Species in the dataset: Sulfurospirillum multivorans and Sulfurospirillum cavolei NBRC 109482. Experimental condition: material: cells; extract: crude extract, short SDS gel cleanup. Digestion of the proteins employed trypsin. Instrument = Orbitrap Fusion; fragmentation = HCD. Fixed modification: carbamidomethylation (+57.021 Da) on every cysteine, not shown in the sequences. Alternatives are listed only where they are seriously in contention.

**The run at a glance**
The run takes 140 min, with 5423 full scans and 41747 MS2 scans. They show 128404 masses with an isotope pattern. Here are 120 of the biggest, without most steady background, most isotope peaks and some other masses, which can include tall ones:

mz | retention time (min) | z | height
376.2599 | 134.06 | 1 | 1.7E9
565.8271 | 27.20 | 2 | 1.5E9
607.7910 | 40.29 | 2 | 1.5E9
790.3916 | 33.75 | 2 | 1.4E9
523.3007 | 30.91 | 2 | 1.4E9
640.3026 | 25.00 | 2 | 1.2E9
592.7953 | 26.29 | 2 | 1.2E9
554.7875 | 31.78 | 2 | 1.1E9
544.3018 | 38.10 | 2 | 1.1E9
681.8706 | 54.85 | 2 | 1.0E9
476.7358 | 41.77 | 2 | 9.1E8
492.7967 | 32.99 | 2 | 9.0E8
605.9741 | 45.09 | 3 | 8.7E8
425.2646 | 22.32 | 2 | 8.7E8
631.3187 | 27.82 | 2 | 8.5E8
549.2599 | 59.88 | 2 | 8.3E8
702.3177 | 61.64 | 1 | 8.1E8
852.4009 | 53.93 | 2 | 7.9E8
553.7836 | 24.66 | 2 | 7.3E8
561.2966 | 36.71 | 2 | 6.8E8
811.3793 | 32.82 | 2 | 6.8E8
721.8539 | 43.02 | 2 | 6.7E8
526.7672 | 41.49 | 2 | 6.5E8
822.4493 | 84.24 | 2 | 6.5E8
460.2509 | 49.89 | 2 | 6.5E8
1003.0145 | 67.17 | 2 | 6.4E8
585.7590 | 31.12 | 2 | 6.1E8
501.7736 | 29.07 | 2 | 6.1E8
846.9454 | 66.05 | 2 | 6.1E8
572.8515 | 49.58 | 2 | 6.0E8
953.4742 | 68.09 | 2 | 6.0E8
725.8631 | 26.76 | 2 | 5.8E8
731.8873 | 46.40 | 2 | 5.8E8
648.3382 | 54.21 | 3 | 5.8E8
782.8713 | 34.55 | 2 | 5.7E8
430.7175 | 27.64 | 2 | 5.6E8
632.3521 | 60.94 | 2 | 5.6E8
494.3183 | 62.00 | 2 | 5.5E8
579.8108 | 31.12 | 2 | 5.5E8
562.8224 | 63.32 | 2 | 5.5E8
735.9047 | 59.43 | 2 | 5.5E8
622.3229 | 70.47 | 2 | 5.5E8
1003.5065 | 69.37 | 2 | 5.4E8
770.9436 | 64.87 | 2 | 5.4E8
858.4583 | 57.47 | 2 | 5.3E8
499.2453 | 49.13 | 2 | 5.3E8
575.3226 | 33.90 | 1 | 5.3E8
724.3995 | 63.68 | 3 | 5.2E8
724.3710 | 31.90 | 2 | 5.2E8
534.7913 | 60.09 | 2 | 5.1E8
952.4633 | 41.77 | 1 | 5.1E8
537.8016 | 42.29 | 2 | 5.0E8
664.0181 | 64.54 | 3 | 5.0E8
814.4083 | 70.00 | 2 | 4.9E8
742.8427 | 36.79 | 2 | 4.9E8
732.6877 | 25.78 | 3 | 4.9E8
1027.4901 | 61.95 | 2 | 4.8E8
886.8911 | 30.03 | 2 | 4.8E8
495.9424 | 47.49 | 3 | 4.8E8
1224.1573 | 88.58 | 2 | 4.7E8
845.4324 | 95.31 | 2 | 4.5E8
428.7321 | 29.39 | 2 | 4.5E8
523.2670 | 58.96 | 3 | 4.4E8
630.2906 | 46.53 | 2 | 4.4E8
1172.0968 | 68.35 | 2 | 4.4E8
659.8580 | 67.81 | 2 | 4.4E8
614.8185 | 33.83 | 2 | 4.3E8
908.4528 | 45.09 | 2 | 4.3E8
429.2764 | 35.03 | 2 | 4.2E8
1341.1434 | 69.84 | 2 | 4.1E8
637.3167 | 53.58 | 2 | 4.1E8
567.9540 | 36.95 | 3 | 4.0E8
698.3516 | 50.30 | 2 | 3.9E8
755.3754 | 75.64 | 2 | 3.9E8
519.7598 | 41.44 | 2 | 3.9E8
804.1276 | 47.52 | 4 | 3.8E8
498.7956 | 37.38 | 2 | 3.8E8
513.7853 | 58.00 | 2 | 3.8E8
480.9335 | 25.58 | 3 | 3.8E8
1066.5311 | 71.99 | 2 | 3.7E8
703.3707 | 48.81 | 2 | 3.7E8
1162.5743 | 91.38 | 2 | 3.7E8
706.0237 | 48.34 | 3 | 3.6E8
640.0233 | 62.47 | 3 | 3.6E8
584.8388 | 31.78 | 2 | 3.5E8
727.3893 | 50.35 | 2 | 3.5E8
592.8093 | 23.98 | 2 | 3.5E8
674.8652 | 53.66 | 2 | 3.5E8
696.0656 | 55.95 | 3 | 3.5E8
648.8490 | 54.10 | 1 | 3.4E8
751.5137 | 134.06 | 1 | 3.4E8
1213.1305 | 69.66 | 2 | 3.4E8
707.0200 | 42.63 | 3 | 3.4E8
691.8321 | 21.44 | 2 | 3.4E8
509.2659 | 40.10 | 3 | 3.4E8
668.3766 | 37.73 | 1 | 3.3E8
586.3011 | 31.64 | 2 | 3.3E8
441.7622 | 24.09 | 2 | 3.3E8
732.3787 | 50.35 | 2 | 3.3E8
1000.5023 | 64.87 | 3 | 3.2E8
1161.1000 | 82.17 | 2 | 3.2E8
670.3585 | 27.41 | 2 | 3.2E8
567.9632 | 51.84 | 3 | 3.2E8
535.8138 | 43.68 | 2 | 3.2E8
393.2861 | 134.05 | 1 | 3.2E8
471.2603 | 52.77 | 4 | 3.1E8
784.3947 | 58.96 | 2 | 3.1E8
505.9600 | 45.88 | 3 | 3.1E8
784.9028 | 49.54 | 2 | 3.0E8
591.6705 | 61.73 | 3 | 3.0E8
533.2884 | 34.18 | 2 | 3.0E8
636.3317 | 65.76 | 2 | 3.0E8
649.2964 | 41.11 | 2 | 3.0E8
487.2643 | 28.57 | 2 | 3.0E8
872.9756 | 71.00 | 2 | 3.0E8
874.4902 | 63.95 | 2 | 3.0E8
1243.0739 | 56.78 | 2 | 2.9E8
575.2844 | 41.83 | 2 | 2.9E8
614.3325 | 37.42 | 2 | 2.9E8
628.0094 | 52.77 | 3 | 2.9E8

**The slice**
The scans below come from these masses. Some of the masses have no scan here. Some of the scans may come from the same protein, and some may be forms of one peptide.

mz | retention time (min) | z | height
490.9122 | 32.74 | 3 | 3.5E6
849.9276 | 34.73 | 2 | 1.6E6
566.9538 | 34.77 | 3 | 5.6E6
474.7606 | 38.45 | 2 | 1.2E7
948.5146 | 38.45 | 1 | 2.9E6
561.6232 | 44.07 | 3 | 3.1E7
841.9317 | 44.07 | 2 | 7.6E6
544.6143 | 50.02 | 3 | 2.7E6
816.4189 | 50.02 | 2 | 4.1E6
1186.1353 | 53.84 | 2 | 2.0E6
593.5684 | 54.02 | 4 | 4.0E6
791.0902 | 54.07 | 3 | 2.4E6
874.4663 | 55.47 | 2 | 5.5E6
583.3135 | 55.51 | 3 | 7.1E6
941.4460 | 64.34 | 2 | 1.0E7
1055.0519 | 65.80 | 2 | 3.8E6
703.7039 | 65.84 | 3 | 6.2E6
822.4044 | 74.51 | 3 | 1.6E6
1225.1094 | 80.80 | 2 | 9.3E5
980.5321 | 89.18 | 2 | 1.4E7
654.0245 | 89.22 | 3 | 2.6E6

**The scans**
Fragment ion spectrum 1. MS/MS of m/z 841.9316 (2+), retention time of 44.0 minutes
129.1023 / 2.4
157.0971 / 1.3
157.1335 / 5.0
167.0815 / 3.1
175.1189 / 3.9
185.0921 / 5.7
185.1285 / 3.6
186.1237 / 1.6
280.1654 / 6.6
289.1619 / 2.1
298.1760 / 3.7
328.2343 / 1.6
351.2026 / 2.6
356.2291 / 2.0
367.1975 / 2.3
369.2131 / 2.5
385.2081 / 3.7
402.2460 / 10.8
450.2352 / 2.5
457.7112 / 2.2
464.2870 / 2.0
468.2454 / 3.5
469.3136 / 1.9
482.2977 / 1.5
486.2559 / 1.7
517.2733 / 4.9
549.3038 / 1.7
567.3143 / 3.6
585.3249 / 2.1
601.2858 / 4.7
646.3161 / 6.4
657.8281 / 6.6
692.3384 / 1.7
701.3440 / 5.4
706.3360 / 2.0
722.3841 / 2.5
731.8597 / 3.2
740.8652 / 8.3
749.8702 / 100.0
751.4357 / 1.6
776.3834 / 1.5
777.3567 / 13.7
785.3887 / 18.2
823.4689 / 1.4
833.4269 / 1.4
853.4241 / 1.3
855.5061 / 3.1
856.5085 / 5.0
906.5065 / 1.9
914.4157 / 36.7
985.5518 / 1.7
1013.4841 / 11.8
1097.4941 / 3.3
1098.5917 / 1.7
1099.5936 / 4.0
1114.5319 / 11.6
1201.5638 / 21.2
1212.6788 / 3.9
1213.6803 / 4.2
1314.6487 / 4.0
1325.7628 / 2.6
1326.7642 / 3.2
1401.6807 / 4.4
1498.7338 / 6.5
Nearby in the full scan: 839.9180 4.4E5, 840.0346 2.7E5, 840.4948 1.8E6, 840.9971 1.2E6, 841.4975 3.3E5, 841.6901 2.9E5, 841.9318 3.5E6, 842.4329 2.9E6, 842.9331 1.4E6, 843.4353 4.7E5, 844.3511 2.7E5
Plausible peptides:
- IAPSLSTVHMEDINR | 99%
Protein: Dihydroxy-acid dehydratase (ilvD, A0AA86AK53)
Ions assigned: int. PS-CO (157.0971), a2 (157.1335), int. PS-H2O (167.0815), y1 (175.1189), int. PS (185.0921), b2 (185.1285), int. PSL-H2O (280.1654), y2 (289.1619), int. PSL (298.1760), b4-H2O (351.2026), b4 (369.2131), int. PSLS (385.2081), y3 (402.2460), y7++ (457.7112), b5-H2O (464.2870), b5 (482.2977), int. PSLST (486.2559), y4 (517.2733), int. PSLSTV (585.3249), y10++ (601.2858), y5 (646.3161), y11++ (657.8281), y12-H2O++ (692.3384), y12++ (701.3440), y13-H2O++ (740.8652), y13++ (749.8702), b8-H2O (751.4357), y14-H2O++ (776.3834), y6 (777.3567), y14++ (785.3887), b9 (906.5065), y7 (914.4157), y8 (1013.4841), y9 (1114.5319), y10 (1201.5638), y11 (1314.6487), y12 (1401.6807), y13 (1498.7338)

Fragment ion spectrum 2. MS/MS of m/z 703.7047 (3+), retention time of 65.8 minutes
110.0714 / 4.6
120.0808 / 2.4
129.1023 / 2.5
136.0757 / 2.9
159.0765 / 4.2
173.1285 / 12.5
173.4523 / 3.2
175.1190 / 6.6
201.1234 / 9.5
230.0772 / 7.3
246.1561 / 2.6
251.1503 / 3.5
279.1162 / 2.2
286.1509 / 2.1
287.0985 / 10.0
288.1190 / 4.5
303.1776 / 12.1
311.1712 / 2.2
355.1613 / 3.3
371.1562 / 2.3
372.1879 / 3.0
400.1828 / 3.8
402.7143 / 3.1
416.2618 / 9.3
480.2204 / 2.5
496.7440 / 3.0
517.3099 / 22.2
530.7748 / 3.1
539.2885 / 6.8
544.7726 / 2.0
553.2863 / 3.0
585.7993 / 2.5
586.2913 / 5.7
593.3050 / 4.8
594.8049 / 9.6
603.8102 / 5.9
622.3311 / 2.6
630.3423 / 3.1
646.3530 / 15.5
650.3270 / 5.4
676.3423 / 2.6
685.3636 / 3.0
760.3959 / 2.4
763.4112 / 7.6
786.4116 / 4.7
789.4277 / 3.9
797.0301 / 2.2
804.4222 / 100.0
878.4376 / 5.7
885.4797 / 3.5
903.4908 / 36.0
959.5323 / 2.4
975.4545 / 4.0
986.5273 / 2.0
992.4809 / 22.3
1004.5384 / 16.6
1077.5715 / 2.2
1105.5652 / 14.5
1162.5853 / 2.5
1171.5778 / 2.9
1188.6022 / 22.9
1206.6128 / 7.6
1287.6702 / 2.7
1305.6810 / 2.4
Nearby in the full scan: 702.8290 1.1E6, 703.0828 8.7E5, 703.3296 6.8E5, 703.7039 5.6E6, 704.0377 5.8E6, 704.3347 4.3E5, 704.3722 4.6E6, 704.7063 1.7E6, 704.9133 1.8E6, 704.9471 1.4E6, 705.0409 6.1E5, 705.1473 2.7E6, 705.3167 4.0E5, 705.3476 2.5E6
Plausible peptides:
- DNGILHLDNLTVTGETIGAR | 99%
Protein: Dihydroxy-acid dehydratase (ilvD, A0AA86AK53)
Ions assigned: H immonium (110.0714), int. TG (159.0765), int. TV-CO (173.1285), y1 (175.1190), int. TV (201.1234), b2 (230.0772), y2 (246.1561), int. LH (251.1503), y3-NH3 (286.1509), b3 (287.0985), int. TGE (288.1190), y3 (303.1776), a4 (372.1879), b4 (400.1828), y8++ (402.7143), y4 (416.2618), int. HLDN (480.2204), b9++ (496.7440), y5 (517.3099), b10-NH3++ (544.7726), b10++ (553.2863), b11-H2O++ (594.8049), b11++ (603.8102), a6 (622.3311), y6 (646.3530), b6 (650.3270), y7-H2O (685.3636), b7 (763.4112), y8-H2O (786.4116), y8 (804.4222), b8 (878.4376), y9-H2O (885.4797), y9 (903.4908), b9-NH3 (975.4545), y10-H2O (986.5273), b9 (992.4809), y10 (1004.5384), a10 (1077.5715), b10 (1105.5652), b11-H2O (1188.6022), b11 (1206.6128), b12-H2O (1287.6702), b12 (1305.6810)

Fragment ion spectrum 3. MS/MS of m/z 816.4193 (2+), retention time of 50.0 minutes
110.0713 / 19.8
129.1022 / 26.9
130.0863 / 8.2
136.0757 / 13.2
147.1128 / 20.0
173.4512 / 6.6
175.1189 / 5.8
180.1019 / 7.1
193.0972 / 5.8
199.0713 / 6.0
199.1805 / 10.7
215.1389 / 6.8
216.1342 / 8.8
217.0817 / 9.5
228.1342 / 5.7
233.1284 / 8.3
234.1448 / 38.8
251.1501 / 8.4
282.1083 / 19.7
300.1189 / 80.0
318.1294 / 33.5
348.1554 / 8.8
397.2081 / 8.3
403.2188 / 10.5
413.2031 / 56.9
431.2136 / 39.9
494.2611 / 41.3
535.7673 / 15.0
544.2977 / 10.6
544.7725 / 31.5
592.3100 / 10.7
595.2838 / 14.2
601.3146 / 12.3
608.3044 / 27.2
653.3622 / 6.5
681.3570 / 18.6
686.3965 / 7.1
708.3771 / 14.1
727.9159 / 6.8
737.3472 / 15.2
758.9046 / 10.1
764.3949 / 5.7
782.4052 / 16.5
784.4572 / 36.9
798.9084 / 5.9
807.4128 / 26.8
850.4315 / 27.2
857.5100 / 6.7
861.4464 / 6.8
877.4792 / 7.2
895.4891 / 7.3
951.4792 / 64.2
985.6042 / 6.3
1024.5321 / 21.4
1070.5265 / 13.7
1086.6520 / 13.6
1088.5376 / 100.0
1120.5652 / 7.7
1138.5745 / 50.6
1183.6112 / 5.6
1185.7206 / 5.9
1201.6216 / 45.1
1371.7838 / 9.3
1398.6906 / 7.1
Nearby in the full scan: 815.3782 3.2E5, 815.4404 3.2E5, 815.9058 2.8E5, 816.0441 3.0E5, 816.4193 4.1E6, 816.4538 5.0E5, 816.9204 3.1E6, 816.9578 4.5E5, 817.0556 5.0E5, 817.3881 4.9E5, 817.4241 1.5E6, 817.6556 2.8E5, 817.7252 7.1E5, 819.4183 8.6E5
Plausible peptides:
- DTTIIHTLENPYSK | 99%
Protein: Dihydroxy-acid dehydratase (ilvD, A0AA86AK53)
Ions assigned: H immonium (110.0713), y1-H2O (129.1022), y1-NH3 (130.0863), Y immonium (136.0757), y1 (147.1128), b2-H2O (199.0713), int. TI (215.1389), y2-H2O (216.1342), b2 (217.0817), y2 (234.1448), int. IH (251.1501), b3-H2O (300.1189), b3 (318.1294), int. PYS (348.1554), y3 (397.2081), a4 (403.2188), b4-H2O (413.2031), b4 (431.2136), y4 (494.2611), y9-H2O++ (535.7673), b5 (544.2977), y9++ (544.7725), y10-H2O++ (592.3100), y10++ (601.3146), y5 (608.3044), a6 (653.3622), b6 (681.3570), y12++ (708.3771), y6 (737.3472), y13++ (758.9046), b7-H2O (764.3949), b7 (782.4052), precursor-H2O++ (807.4128), y7 (850.4315), b8-H2O (877.4792), b8 (895.4891), y8 (951.4792), b9 (1024.5321), y9-H2O (1070.5265), y9 (1088.5376), b10-H2O (1120.5652), b10 (1138.5745), y10-H2O (1183.6112), y10 (1201.6216), b12 (1398.6906)

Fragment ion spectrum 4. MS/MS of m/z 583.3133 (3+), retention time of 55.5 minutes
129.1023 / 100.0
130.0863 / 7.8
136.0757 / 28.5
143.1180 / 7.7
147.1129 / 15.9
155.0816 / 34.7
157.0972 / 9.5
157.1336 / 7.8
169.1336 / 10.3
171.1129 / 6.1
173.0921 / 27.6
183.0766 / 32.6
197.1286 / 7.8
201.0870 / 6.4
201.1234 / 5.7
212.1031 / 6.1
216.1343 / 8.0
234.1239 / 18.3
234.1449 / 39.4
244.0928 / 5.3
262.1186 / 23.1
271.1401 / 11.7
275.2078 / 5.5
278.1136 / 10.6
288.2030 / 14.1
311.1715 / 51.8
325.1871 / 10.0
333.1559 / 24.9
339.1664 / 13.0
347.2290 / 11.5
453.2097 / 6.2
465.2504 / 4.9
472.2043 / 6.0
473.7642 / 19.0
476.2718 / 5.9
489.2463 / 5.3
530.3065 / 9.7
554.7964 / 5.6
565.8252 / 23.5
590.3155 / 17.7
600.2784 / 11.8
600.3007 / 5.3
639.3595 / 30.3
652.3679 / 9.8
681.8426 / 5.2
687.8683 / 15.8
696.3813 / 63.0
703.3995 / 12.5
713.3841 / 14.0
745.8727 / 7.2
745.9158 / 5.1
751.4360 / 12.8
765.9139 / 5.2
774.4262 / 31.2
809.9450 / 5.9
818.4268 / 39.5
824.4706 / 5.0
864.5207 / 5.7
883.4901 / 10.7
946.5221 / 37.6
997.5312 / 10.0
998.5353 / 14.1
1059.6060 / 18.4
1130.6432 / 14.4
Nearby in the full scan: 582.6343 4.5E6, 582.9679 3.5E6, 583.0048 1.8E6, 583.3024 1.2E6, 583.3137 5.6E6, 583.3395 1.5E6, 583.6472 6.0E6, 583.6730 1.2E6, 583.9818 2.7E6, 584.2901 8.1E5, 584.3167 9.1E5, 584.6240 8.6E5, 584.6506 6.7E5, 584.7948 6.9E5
Plausible peptides:
- EAGVNFAIKDINEISK | 99%
Protein: Dihydroxy-acid dehydratase (ilvD, A0AA86AK53)
Ions assigned: y1-H2O (129.1023), y1-NH3 (130.0863), y1 (147.1129), int. GV (157.0972), a2 (173.0921), b2-H2O (183.0766), b2 (201.0870), int. IS (201.1234), y2-H2O (216.1343), int. NF-CO (234.1239), y2 (234.1449), int. NE (244.0928), int. NF (262.1186), int. GVN (271.1401), int. NFA (333.1559), b4-H2O (339.1664), y3 (347.2290), b5-H2O (453.2097), y8-NH3++ (465.2504), int. DINE (472.2043), y8++ (473.7642), y4 (476.2718), y9++ (530.3065), y10++ (565.8252), y5 (590.3155), b6-H2O (600.2784), y11++ (639.3595), y12-NH3++ (687.8683), y12++ (696.3813), y6 (703.3995), y13++ (745.9158), y14-NH3++ (765.9139), y14++ (774.4262), y15++ (809.9450), y7 (818.4268), y8 (946.5221), y9 (1059.6060), y10 (1130.6432)

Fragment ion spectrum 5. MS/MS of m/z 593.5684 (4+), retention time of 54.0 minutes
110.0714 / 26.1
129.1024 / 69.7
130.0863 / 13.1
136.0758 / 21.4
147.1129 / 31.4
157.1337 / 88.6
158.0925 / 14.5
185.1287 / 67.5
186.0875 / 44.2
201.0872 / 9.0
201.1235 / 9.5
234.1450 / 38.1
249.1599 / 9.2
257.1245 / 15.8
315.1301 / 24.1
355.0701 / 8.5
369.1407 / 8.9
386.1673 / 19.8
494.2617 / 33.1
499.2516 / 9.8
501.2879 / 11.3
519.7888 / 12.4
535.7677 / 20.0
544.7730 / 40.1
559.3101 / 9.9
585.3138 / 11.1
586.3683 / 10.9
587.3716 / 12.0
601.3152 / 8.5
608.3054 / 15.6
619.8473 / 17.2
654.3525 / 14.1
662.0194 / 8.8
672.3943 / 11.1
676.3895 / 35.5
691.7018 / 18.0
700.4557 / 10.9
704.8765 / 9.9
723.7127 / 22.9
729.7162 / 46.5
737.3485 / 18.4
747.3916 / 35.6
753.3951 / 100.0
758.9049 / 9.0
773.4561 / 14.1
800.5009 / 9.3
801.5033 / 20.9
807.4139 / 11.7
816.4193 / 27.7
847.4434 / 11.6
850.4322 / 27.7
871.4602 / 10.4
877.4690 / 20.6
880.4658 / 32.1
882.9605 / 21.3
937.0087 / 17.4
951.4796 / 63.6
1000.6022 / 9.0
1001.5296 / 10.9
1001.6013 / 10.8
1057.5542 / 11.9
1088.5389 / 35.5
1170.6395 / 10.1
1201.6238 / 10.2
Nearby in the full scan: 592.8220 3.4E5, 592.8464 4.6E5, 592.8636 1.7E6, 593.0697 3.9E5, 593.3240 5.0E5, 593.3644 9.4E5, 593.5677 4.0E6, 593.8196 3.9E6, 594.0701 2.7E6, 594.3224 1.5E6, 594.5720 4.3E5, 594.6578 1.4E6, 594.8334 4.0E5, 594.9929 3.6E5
Against scan 3, the neutral mass is about 739.42 Da heavier. Shared peaks include scan 3's y6, y7, y8, y9, y9++, y10, y10++ and y13++. Shifted by that mass: that scan's b3 to 1057.5542 (b10 here), b4 to 1170.6395 (b11 here).
Plausible peptides:
- IANAEIKDTTIIHTLENPYSK | 99%
Protein: Dihydroxy-acid dehydratase (ilvD, A0AA86AK53)
Ions assigned: H immonium (110.0714), y1-H2O (129.1024), y1-NH3 (130.0863), Y immonium (136.0758), y1 (147.1129), a2 (157.1337), int. AN-CO (158.0925), b2 (185.1287), int. AN (186.0875), int. AE (201.0872), y2 (234.1450), int. ANA (257.1245), int. NAE (315.1301), int. ANAE (386.1673), y4 (494.2617), b5 (499.2516), y9-H2O++ (535.7677), y9++ (544.7730), y10++ (601.3152), y5 (608.3054), y18+++ (691.7018), y19+++ (729.7162), y6 (737.3485), y20+++ (753.3951), y13++ (758.9049), y14-H2O++ (807.4139), y14++ (816.4193), y7 (850.4322), y15-H2O++ (871.4602), y15++ (880.4658), y16++ (937.0087), y8 (951.4796), y17++ (1001.5296), b10 (1057.5542), y9 (1088.5389), b11 (1170.6395), y10 (1201.6238)

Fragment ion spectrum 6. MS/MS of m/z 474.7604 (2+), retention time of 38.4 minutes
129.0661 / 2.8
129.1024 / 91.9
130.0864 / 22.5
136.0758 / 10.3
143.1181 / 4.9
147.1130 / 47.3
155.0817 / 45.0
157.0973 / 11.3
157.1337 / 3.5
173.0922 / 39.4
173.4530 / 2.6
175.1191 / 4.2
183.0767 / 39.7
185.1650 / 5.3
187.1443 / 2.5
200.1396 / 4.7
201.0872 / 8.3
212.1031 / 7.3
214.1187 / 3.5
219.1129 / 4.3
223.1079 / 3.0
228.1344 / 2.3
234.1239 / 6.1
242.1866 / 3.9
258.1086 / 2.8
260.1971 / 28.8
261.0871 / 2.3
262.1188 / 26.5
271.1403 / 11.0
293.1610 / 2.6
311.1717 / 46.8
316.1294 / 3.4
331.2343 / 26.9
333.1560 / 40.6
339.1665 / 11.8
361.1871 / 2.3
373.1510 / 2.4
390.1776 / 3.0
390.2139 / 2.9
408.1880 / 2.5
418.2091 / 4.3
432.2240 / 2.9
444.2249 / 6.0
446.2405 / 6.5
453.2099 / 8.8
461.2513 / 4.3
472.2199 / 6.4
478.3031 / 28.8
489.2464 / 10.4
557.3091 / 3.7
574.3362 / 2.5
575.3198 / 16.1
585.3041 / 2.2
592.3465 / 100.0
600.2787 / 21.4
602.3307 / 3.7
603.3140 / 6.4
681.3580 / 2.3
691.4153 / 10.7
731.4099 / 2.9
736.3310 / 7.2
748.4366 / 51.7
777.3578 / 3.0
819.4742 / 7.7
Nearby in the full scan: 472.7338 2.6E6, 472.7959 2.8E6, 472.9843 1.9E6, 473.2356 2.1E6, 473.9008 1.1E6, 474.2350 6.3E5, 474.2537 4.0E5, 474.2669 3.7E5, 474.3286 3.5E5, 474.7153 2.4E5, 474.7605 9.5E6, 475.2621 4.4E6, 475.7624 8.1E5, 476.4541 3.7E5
Compared with scan 4, this peptide measures about 799.41 Da lighter. The peaks in common include scan 4's b2 and y1. Shifted by that mass: scan 4's y9 to 260.1971 (y2 here), y10 to 331.2343 (y3 here).
Plausible peptides:
- EAGVNFAIK | 99%
Protein: Dihydroxy-acid dehydratase (ilvD, A0AA86AK53)
Ions assigned: int. AG (129.0661), y1-H2O (129.1024), y1-NH3 (130.0864), y1 (147.1130), int. GV (157.0973), a2 (173.0922), b2-H2O (183.0767), b2 (201.0872), int. VN (214.1187), int. FA (219.1129), int. AGV (228.1344), int. NF-CO (234.1239), y2-H2O (242.1866), b3 (258.1086), y2 (260.1971), int. NF (262.1188), int. GVN (271.1403), y3 (331.2343), int. NFA (333.1560), b4-H2O (339.1665), int. VNF (361.1871), int. GVNF (418.2091), int. VNFA (432.2240), int. NFAI (446.2405), b5-H2O (453.2099), y4 (478.3031), y5-NH3 (575.3198), y5 (592.3465), b6-H2O (600.2787), y6 (691.4153), y7-NH3 (731.4099), y7 (748.4366), y8 (819.4742)

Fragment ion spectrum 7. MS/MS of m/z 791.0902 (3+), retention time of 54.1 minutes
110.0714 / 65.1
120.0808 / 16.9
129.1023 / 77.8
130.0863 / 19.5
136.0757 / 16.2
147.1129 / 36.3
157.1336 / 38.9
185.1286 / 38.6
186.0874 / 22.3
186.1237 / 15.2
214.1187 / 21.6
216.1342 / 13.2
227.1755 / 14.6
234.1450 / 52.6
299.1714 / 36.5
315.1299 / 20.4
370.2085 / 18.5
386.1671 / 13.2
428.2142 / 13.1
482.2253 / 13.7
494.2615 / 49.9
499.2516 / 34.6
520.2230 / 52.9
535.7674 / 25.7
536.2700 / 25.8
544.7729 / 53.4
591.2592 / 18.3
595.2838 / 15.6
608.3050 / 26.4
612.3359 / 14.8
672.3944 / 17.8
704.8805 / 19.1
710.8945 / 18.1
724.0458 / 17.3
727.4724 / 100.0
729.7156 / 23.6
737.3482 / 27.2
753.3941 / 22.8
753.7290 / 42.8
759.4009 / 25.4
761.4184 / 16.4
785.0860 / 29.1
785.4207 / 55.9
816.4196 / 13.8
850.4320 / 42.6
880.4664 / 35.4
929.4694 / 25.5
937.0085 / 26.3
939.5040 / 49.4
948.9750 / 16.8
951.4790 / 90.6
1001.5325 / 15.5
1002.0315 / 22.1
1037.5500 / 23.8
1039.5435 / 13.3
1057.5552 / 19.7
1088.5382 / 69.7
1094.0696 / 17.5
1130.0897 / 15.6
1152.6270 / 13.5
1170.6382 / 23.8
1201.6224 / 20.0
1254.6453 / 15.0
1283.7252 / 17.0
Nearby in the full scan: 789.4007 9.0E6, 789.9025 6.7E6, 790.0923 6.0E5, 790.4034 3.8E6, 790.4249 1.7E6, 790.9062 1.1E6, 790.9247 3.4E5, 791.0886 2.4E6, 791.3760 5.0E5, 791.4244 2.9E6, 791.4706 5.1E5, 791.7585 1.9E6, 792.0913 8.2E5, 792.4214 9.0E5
The same neutral mass as scan 5, at another charge and at about the same time. Recurring here: scan 5's y9++, y10, y14++, y15++, y16++, y17++, y19+++ and y20+++.
Plausible peptides:
- IANAEIKDTTIIHTLENPYSK | 99%
Protein: Dihydroxy-acid dehydratase (ilvD, A0AA86AK53)
Ions assigned: H immonium (110.0714), y1-H2O (129.1023), y1-NH3 (130.0863), Y immonium (136.0757), y1 (147.1129), a2 (157.1336), b2 (185.1286), int. AN (186.0874), y2-H2O (216.1342), int. II (227.1755), y2 (234.1450), b3 (299.1714), int. NAE (315.1299), b4 (370.2085), int. ANAE (386.1671), int. NAEI (428.2142), b5-NH3 (482.2253), y4 (494.2615), b5 (499.2516), y9-H2O++ (535.7674), y9-H2O++ isotope (536.2700), y9++ (544.7729), y5 (608.3050), b6 (612.3359), b13++ (710.8945), y19+++ (729.7156), y6 (737.3482), y20+++ (753.3941), y20+++ isotope (753.7290), b14++ (761.4184), precursor-H2O+++ (785.0860), precursor-NH3+++ (785.4207), y14++ (816.4196), y7 (850.4320), y15++ (880.4664), y16++ (937.0085), b17++ (939.5040), y8 (951.4790), y17++ (1001.5325), y17++ isotope (1002.0315), b10-H2O (1039.5435), b10 (1057.5552), y9 (1088.5382), y19++ (1094.0696), b11-H2O (1152.6270), b11 (1170.6382), y10 (1201.6224), b12 (1283.7252)

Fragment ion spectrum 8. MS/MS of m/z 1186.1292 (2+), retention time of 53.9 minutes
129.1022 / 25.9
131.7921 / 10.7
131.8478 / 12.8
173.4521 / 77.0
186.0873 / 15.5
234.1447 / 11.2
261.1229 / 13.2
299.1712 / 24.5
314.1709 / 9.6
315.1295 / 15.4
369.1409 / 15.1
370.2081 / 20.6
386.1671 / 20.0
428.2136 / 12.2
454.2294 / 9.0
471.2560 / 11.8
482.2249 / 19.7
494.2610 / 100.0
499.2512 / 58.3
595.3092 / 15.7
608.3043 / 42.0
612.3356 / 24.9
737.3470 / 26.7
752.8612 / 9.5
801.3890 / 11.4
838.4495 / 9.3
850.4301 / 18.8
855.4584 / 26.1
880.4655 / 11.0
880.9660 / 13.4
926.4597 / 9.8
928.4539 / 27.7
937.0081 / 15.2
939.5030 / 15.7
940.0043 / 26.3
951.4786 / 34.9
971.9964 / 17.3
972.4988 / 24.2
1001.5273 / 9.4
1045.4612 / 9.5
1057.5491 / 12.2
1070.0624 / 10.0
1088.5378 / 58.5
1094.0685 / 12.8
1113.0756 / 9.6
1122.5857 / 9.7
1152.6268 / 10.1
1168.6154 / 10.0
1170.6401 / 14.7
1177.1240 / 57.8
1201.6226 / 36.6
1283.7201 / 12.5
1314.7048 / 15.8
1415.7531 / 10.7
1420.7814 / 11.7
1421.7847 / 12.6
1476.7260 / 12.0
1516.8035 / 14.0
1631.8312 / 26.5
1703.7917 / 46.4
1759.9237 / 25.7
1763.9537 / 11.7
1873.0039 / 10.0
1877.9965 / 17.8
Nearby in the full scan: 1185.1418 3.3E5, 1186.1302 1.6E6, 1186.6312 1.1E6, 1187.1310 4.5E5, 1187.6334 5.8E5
Same neutral mass as scan 5, in a different charge state and at about the same time. Shared peaks include that scan's y6, y7, y8, y9, y10, y15++, y16++ and y17++.
Plausible peptides:
- IANAEIKDTTIIHTLENPYSK | 99%
Protein: Dihydroxy-acid dehydratase (ilvD, A0AA86AK53)
Ions assigned: y1-H2O (129.1022), int. AN (186.0873), y2 (234.1447), int. PY (261.1229), b3 (299.1712), int. AEI (314.1709), int. NAE (315.1295), b4 (370.2081), int. ANAE (386.1671), int. NAEI (428.2136), int. LENP (454.2294), a5 (471.2560), b5-NH3 (482.2249), y4 (494.2610), b5 (499.2512), b6-NH3 (595.3092), y5 (608.3043), b6 (612.3356), y6 (737.3470), y7 (850.4301), b8 (855.4584), y15++ (880.4655), y15++ isotope (880.9660), y16++ (937.0081), b17++ (939.5030), b17++ isotope (940.0043), y8 (951.4786), y17++ (1001.5273), b10 (1057.5491), y9 (1088.5378), y19++ (1094.0685), b20++ (1113.0756), b11-H2O (1152.6268), b11 (1170.6401), precursor-H2O++ (1177.1240), y10 (1201.6226), b12 (1283.7201), y11 (1314.7048), y12 (1415.7531), b13 (1420.7814), b13 isotope (1421.7847), y13 (1516.8035), y14 (1631.8312), y15 (1759.9237), b16 (1763.9537), y16 (1873.0039), b17 (1877.9965)

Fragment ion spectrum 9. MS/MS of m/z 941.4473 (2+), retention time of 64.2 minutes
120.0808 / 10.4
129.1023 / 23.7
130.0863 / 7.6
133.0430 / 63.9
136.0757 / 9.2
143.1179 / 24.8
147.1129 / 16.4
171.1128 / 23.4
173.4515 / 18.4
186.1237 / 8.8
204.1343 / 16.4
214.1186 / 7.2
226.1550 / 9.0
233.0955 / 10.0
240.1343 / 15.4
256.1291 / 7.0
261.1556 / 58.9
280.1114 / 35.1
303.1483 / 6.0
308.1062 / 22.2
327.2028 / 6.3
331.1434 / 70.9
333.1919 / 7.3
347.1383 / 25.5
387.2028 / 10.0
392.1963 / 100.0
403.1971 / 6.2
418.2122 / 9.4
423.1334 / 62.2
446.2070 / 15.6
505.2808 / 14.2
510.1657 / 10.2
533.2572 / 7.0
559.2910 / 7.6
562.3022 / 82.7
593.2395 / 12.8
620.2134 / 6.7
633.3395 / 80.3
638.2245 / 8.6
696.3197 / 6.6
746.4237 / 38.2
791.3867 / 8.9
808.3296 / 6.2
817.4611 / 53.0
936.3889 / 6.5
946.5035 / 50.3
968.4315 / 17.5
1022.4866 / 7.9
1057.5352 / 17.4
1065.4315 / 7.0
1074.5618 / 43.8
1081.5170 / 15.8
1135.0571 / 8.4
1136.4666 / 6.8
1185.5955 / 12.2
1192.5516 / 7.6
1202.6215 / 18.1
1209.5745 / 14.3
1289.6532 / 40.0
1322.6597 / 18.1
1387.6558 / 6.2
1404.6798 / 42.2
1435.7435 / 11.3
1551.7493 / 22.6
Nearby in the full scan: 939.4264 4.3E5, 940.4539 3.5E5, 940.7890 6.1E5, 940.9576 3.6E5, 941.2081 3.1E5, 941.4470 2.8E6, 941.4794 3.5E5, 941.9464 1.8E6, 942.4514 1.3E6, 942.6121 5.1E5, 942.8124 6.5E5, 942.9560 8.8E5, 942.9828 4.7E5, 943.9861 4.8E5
Plausible peptides:
- AVCFDSQQEALAGIMGGK | 99%
Protein: Dihydroxy-acid dehydratase (ilvD, A0AA86AK53)
Ions assigned: F immonium (120.0808), y1-H2O (129.1023), y1-NH3 (130.0863), C(cam) immonium (133.0430), a2 (143.1179), y1 (147.1129), b2 (171.1128), y2-H2O (186.1237), y2 (204.1343), y3 (261.1556), int. CF-CO (280.1114), a3 (303.1483), int. CF (308.1062), b3 (331.1434), y4 (392.1963), int. CFD (423.1334), y5 (505.2808), int. CFDS (510.1657), y6 (562.3022), b5 (593.2395), y7 (633.3395), y8 (746.4237), b7 (808.3296), y9 (817.4611), b8 (936.3889), y10 (946.5035), y11-NH3 (1057.5352), b9 (1065.4315), y11 (1074.5618), b10 (1136.4666), y12-NH3 (1185.5955), y12 (1202.6215), y13 (1289.6532), y14-NH3 (1387.6558), y14 (1404.6798), y15 (1551.7493)

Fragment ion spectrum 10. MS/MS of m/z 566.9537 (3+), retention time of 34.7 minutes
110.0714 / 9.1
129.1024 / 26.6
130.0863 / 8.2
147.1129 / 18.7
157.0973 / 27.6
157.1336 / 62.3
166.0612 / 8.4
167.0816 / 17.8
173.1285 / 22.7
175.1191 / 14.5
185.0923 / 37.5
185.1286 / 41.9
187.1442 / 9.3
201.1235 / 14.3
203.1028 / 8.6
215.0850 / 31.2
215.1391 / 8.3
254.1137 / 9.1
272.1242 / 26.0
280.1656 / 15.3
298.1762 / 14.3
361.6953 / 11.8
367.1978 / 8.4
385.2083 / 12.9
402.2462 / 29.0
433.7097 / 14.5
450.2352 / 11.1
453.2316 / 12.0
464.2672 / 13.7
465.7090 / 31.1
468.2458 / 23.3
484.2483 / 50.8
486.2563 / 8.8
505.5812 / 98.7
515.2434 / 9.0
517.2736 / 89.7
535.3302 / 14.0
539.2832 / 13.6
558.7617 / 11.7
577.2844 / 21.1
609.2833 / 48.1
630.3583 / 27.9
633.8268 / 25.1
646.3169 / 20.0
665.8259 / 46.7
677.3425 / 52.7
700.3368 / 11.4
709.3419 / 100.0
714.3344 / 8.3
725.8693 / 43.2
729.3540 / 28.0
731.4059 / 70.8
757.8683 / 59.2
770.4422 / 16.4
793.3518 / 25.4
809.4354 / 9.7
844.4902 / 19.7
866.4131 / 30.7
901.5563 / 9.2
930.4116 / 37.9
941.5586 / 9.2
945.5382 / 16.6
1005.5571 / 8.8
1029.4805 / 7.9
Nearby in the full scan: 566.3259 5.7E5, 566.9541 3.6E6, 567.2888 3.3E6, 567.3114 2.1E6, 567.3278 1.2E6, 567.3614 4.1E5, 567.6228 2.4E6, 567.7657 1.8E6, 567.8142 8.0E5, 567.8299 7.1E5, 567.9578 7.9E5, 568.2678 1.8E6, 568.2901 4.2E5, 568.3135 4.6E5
Compared with scan 1, this peptide measures about 15.99 Da heavier. Shared peaks include that scan's b2, y1, y3, y4 and y5. Moved by the same mass, divided by the ion's charge: that scan's y6 to 793.3518, y7 to 930.4116, y7++ to 465.7090, y8 to 1029.4805, y10++ to 609.2833.
Plausible peptides:
- IAPSLSTVHM[Oxidation]EDINR | 99%
Protein: Dihydroxy-acid dehydratase (ilvD, A0AA86AK53)
Ions assigned: H immonium (110.0714), a2 (157.1336), y1 (175.1191), b2 (185.1286), int. PSL-H2O (280.1656), int. PSL (298.1762), int. PSLS (385.2083), y3 (402.2462), y7-CH4SO++ (433.7097), y7++ (465.7090), int. PSLST (486.2563), y13+++ (505.5812), y8++ (515.2434), y4 (517.2736), y10-CH4SO++ (577.2844), y10++ (609.2833), y11-CH4SO++ (633.8268), y5 (646.3169), y11++ (665.8259), y12-CH4SO++ (677.3425), y12-H2O++ (700.3368), y12++ (709.3419), y13-CH4SO++ (725.8693), y6-CH4SO (729.3540), y13++ (757.8683), y6 (793.3518), y7-CH4SO (866.4131), y7 (930.4116), y8 (1029.4805)
Likely co-fragmented peptide: STTLTLPSSAR, 2+, precursor 567.31. Ions: y6 (630.3583), y7 (731.4059), y8 (844.4902), y9 (945.5382)

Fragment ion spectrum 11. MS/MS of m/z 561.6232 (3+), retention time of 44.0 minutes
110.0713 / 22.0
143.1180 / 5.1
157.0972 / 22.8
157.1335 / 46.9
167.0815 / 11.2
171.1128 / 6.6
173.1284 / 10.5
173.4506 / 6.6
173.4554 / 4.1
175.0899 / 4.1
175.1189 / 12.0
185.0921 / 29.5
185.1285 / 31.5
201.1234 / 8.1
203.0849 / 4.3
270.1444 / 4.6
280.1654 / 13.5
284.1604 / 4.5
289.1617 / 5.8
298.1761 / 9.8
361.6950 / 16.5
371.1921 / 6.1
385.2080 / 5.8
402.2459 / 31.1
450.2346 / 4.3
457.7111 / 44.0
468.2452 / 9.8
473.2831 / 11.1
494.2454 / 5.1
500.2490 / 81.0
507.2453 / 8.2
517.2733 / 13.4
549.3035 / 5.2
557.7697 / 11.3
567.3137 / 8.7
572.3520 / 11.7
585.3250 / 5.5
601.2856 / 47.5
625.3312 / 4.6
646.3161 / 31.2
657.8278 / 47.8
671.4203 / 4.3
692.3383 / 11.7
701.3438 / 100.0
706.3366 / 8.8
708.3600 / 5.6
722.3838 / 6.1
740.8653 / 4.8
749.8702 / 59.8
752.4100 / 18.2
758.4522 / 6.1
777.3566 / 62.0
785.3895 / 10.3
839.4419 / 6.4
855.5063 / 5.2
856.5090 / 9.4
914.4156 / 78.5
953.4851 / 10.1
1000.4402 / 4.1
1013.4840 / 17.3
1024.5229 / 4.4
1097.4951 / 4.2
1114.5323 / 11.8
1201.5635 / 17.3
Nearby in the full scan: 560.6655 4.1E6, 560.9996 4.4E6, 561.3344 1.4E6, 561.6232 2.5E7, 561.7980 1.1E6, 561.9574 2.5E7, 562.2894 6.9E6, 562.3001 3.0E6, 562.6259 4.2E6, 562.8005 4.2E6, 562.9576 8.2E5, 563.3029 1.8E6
The same neutral mass as scan 1, at another charge and at about the same time. Recurring here: that scan's y8, y9, y10, y10++, y11++, y12++, y13++ and y14++.
Plausible peptides:
- IAPSLSTVHMEDINR | 99%
Protein: Dihydroxy-acid dehydratase (ilvD, A0AA86AK53)
Ions assigned: H immonium (110.0713), int. PS-CO (157.0972), a2 (157.1335), int. PS-H2O (167.0815), int. SL-CO (173.1284), y1 (175.1189), int. PS (185.0921), b2 (185.1285), int. SL (201.1234), int. PSL-H2O (280.1654), y2 (289.1617), int. PSL (298.1761), int. PSLS (385.2080), y3 (402.2459), y7++ (457.7111), y4-NH3 (500.2490), y8++ (507.2453), y4 (517.2733), y9++ (557.7697), int. PSLSTV (585.3250), y10++ (601.2856), y5 (646.3161), y11++ (657.8278), y12-H2O++ (692.3383), y12++ (701.3438), y13-H2O++ (740.8653), y13++ (749.8702), y6 (777.3566), y14++ (785.3895), y7 (914.4156), y8 (1013.4840), y9-NH3 (1097.4951), y9 (1114.5323), y10 (1201.5635)
Likely co-fragmented peptide: VANSPLYGFR, 2+, precursor 562.30. Ions: b2 (171.1128), y6 (752.4100), y7 (839.4419), y8 (953.4851), y9 (1024.5229)

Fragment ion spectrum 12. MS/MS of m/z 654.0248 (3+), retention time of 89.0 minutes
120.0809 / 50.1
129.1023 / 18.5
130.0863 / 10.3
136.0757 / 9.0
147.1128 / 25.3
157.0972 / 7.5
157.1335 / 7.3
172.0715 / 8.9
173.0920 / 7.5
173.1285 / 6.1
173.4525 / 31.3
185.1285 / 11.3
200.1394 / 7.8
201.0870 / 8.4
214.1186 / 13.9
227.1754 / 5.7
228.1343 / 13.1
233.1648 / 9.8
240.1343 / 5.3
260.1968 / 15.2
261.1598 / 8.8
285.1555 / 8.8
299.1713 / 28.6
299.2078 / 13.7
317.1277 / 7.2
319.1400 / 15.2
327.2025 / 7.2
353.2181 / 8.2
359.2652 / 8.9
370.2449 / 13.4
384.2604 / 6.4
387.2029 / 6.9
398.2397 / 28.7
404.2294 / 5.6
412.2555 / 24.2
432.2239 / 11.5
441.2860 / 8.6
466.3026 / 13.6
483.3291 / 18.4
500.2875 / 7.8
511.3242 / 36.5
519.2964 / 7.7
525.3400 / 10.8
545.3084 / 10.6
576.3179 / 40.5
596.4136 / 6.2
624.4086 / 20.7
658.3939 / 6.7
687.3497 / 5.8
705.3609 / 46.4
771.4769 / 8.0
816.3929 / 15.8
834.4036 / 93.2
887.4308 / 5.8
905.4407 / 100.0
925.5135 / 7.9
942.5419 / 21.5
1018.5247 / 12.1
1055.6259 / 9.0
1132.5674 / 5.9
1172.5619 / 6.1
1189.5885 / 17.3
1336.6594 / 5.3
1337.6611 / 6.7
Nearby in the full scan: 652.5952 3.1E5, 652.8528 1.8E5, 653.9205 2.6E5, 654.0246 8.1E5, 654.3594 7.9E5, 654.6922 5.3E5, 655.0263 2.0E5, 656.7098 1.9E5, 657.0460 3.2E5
Plausible peptides:
- VGGLAILFGNLAEEGCVIK | 99%
Protein: Dihydroxy-acid dehydratase (ilvD, A0AA86AK53)
Ions assigned: F immonium (120.0809), a2 (129.1023), y1-NH3 (130.0863), y1 (147.1128), b2 (157.0972), int. LA-CO (157.1335), int. GN (172.0715), int. AE-CO (173.0920), int. LA (185.1285), int. NL-CO (200.1394), int. AE (201.0870), b3 (214.1186), int. IL (227.1754), int. NL (228.1343), int. LF-CO (233.1648), y2 (260.1968), int. LF (261.1598), int. GNL (285.1555), int. NLA (299.1713), a4 (299.2078), int. GCV (317.1277), int. FGN (319.1400), b4 (327.2025), y3 (359.2652), a5 (370.2449), b5 (398.2397), int. LFGN (432.2239), a6 (483.3291), b6 (511.3242), y4 (519.2964), y5 (576.3179), a7 (596.4136), b7 (624.4086), y6-H2O (687.3497), y6 (705.3609), b8 (771.4769), y7-H2O (816.3929), y7 (834.4036), y8-H2O (887.4308), y8 (905.4407), b10-NH3 (925.5135), b10 (942.5419), y9 (1018.5247), b11 (1055.6259), y10 (1132.5674), y11-NH3 (1172.5619), y11 (1189.5885), y12 (1336.6594), y12 isotope (1337.6611)

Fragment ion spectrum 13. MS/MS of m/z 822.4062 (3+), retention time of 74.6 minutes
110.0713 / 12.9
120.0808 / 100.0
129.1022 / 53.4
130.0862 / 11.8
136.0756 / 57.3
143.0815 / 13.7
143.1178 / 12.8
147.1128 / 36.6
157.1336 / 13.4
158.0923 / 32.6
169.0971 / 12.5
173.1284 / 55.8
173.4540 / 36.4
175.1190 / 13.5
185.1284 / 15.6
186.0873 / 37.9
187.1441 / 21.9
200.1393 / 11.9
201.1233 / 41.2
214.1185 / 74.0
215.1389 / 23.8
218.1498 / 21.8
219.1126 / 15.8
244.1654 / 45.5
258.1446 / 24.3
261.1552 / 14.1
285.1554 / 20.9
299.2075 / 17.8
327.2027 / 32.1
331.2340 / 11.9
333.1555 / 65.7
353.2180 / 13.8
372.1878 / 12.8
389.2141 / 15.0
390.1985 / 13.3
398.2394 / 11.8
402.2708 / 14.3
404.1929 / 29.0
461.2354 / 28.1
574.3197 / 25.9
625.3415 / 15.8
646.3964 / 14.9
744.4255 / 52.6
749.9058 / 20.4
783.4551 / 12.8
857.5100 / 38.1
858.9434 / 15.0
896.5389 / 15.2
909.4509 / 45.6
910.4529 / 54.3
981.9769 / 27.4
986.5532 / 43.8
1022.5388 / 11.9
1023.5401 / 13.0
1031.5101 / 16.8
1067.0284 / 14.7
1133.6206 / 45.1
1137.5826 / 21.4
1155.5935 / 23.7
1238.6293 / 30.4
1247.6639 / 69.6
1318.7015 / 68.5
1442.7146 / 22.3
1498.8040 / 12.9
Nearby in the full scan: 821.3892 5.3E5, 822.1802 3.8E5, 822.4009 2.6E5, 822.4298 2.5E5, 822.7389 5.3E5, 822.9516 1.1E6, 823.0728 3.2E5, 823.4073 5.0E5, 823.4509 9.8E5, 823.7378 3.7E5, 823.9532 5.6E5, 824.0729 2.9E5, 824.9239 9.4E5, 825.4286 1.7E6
Plausible peptides:
- NAFAVDMAM[Oxidation]GGSSNTVLHMLAIAK | 90%
- NAFAVDM[Oxidation]AMGGSSNTVLHMLAIAK | 10%
Localization is not certain.
Protein: Dihydroxy-acid dehydratase (ilvD, A0AA86AK53)
Ions assigned (top candidate): H immonium (110.0713), F immonium (120.0808), y1-H2O (129.1022), y1-NH3 (130.0862), y1 (147.1128), a2 (158.0923), b2 (186.0873), y2-H2O (200.1393), y2-NH3 (201.1233), y2 (218.1498), y3 (331.2340), b3 (333.1555), y4 (402.2708), b4 (404.1929), y6 (646.3964), y15++ (749.9058), y7 (783.4551), y17++ (858.9434), y8 (896.5389), y19++ (981.9769), y20++ (1031.5101), y21++ (1067.0284), y15 (1498.8040)
Likely co-fragmented peptide: AAALANFELGLLAENK, 2+, precursor 822.95. Ions: b2 (143.0815), b3 (214.1185), y2 (261.1552), b4 (327.2027), y3 (390.1985), b5 (398.2394), y4 (461.2354), y5 (574.3197), y7 (744.4255), y8 (857.5100), y9 (986.5532), y10 (1133.6206), y11 (1247.6639), y12 (1318.7015)

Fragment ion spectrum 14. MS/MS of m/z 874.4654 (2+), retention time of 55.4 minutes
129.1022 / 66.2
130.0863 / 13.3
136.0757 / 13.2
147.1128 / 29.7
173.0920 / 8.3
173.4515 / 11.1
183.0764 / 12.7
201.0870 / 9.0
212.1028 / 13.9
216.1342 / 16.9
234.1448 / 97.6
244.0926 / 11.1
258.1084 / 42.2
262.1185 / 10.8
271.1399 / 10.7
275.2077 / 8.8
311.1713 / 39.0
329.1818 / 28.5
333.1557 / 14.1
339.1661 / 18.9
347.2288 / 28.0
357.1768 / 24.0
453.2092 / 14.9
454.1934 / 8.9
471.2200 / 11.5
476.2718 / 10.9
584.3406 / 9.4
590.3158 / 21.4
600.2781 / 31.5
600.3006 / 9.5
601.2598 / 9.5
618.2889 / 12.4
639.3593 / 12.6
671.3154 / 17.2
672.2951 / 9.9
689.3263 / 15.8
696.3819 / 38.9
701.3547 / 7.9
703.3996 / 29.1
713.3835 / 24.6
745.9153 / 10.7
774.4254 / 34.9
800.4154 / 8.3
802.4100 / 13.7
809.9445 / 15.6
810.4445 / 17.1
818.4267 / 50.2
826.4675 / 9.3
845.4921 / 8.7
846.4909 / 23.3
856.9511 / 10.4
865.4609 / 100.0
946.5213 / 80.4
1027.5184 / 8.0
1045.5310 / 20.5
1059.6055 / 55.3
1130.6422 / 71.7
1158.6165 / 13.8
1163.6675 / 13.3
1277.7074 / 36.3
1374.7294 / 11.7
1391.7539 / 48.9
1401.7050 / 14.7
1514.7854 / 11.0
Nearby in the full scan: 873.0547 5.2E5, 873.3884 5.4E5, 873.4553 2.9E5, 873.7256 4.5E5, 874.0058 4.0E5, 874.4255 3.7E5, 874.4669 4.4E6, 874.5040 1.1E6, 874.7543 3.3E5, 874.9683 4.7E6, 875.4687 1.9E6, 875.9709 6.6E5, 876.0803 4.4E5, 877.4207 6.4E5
Same neutral mass as scan 4, at another charge and at about the same time. The peaks in common include scan 4's y8, y9, y10, y11++, y12++, y13++, y14++ and y15++.
Plausible peptides:
- EAGVNFAIKDINEISK | 99%
Protein: Dihydroxy-acid dehydratase (ilvD, A0AA86AK53)
Ions assigned: y1-H2O (129.1022), y1-NH3 (130.0863), y1 (147.1128), a2 (173.0920), b2-H2O (183.0764), b2 (201.0870), y2-H2O (216.1342), y2 (234.1448), int. NE (244.0926), b3 (258.1084), int. NF (262.1185), int. GVN (271.1399), a4 (329.1818), int. NFA (333.1557), b4-H2O (339.1661), y3 (347.2288), b4 (357.1768), b5-H2O (453.2092), b5-NH3 (454.1934), b5 (471.2200), y4 (476.2718), y5 (590.3158), b6-H2O (600.2781), b6-NH3 (601.2598), b6 (618.2889), y11++ (639.3593), b7-H2O (671.3154), b7-NH3 (672.2951), b7 (689.3263), y12++ (696.3819), b13++ (701.3547), y6 (703.3996), y13++ (745.9153), y14++ (774.4254), y7-H2O (800.4154), b8 (802.4100), y15++ (809.9445), y15++ isotope (810.4445), y7 (818.4267), precursor-H2O++ (865.4609), y8 (946.5213), b10-H2O (1027.5184), b10 (1045.5310), y9 (1059.6055), y10 (1130.6422), b11 (1158.6165), y11 (1277.7074), y12-NH3 (1374.7294), y12 (1391.7539), b13 (1401.7050), b14 (1514.7854)

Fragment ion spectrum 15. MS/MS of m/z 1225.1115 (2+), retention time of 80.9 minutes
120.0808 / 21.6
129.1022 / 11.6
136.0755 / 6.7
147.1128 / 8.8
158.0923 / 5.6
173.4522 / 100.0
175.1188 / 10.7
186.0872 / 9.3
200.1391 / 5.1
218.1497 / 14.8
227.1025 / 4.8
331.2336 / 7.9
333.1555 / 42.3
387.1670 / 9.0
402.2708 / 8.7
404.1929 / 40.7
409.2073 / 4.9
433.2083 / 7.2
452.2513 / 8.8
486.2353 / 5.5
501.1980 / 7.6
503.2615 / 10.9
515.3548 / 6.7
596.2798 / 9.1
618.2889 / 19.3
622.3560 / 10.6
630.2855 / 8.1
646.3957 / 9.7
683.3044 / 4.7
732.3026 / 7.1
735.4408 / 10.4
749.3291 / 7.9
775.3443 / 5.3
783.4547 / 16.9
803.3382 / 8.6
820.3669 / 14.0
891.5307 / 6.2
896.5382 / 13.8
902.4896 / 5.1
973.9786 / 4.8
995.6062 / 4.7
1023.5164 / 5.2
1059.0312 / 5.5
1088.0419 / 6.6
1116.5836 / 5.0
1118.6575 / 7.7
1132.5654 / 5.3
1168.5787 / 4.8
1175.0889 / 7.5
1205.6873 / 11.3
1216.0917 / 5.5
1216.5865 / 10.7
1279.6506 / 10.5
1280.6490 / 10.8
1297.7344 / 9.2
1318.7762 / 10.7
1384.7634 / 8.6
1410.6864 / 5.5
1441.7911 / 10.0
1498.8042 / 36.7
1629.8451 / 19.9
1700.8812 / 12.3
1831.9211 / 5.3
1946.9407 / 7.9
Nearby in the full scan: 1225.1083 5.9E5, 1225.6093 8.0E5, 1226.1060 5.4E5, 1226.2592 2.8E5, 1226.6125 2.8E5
Against scan 13, the neutral mass is about 15.99 Da lighter. Shared peaks include that scan's y1, y2, y3, y4, y6, y7, y8 and y15. Moved by the same mass, divided by the ion's charge: that scan's y19++ to 973.9786, y20++ to 1023.5164, y21++ to 1059.0312.
Plausible peptides:
- NAFAVDMAMGGSSNTVLHMLAIAK | 99%
Protein: Dihydroxy-acid dehydratase (ilvD, A0AA86AK53)
Ions assigned: F immonium (120.0808), y1-H2O (129.1022), y1 (147.1128), a2 (158.0923), b2 (186.0872), y2-H2O (200.1391), y2 (218.1497), y3 (331.2336), b3 (333.1555), b4-NH3 (387.1670), y4 (402.2708), b4 (404.1929), int. FAVD (433.2083), b5-NH3 (486.2353), b5 (503.2615), y5 (515.3548), b6 (618.2889), y6 (646.3957), b7-NH3 (732.3026), b7 (749.3291), y7 (783.4547), b8-NH3 (803.3382), b8 (820.3669), y8 (896.5382), y19++ (973.9786), y9 (995.6062), y20++ (1023.5164), y21++ (1059.0312), y22++ (1132.5654), precursor-H2O++ (1216.0917), precursor-NH3++ (1216.5865), y12 (1297.7344), y13 (1384.7634), y14 (1441.7911), y15 (1498.8042), y16 (1629.8451), y17 (1700.8812), y18 (1831.9211), y19 (1946.9407)

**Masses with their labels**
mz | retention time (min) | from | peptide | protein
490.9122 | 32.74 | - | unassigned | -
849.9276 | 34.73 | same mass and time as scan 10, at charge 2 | IAPSLSTVHM[Oxidation]EDINR | ilvD
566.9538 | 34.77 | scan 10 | IAPSLSTVHM[Oxidation]EDINR | ilvD
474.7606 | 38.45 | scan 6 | EAGVNFAIK | ilvD
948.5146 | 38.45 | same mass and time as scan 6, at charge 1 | EAGVNFAIK | ilvD
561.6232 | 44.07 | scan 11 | IAPSLSTVHMEDINR | ilvD
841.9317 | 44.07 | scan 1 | IAPSLSTVHMEDINR | ilvD
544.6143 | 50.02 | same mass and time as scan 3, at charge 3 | DTTIIHTLENPYSK | ilvD
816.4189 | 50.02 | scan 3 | DTTIIHTLENPYSK | ilvD
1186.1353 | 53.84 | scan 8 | IANAEIKDTTIIHTLENPYSK | ilvD
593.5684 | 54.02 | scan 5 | IANAEIKDTTIIHTLENPYSK | ilvD
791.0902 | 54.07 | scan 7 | IANAEIKDTTIIHTLENPYSK | ilvD
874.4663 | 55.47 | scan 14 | EAGVNFAIKDINEISK | ilvD
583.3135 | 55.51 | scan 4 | EAGVNFAIKDINEISK | ilvD
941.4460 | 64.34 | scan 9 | AVCFDSQQEALAGIMGGK | ilvD
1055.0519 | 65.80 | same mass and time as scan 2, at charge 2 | DNGILHLDNLTVTGETIGAR | ilvD
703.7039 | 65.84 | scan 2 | DNGILHLDNLTVTGETIGAR | ilvD
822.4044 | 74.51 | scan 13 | NAFAVDMAM[Oxidation]GGSSNTVLHMLAIAK (site uncertain) | ilvD
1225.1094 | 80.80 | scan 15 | NAFAVDMAMGGSSNTVLHMLAIAK | ilvD
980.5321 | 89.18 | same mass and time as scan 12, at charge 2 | VGGLAILFGNLAEEGCVIK | ilvD
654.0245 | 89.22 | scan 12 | VGGLAILFGNLAEEGCVIK | ilvD

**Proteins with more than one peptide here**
- Scans 1, 2, 3, 4, 5, 6, 7, 8, 9, 10, 11, 12, 13, 14 and 15: 9 peptides of Dihydroxy-acid dehydratase (ilvD, A0AA86AK53). These scans cover residues 258-297, 305-319, 334-393 and 407-424 of its 559 residues.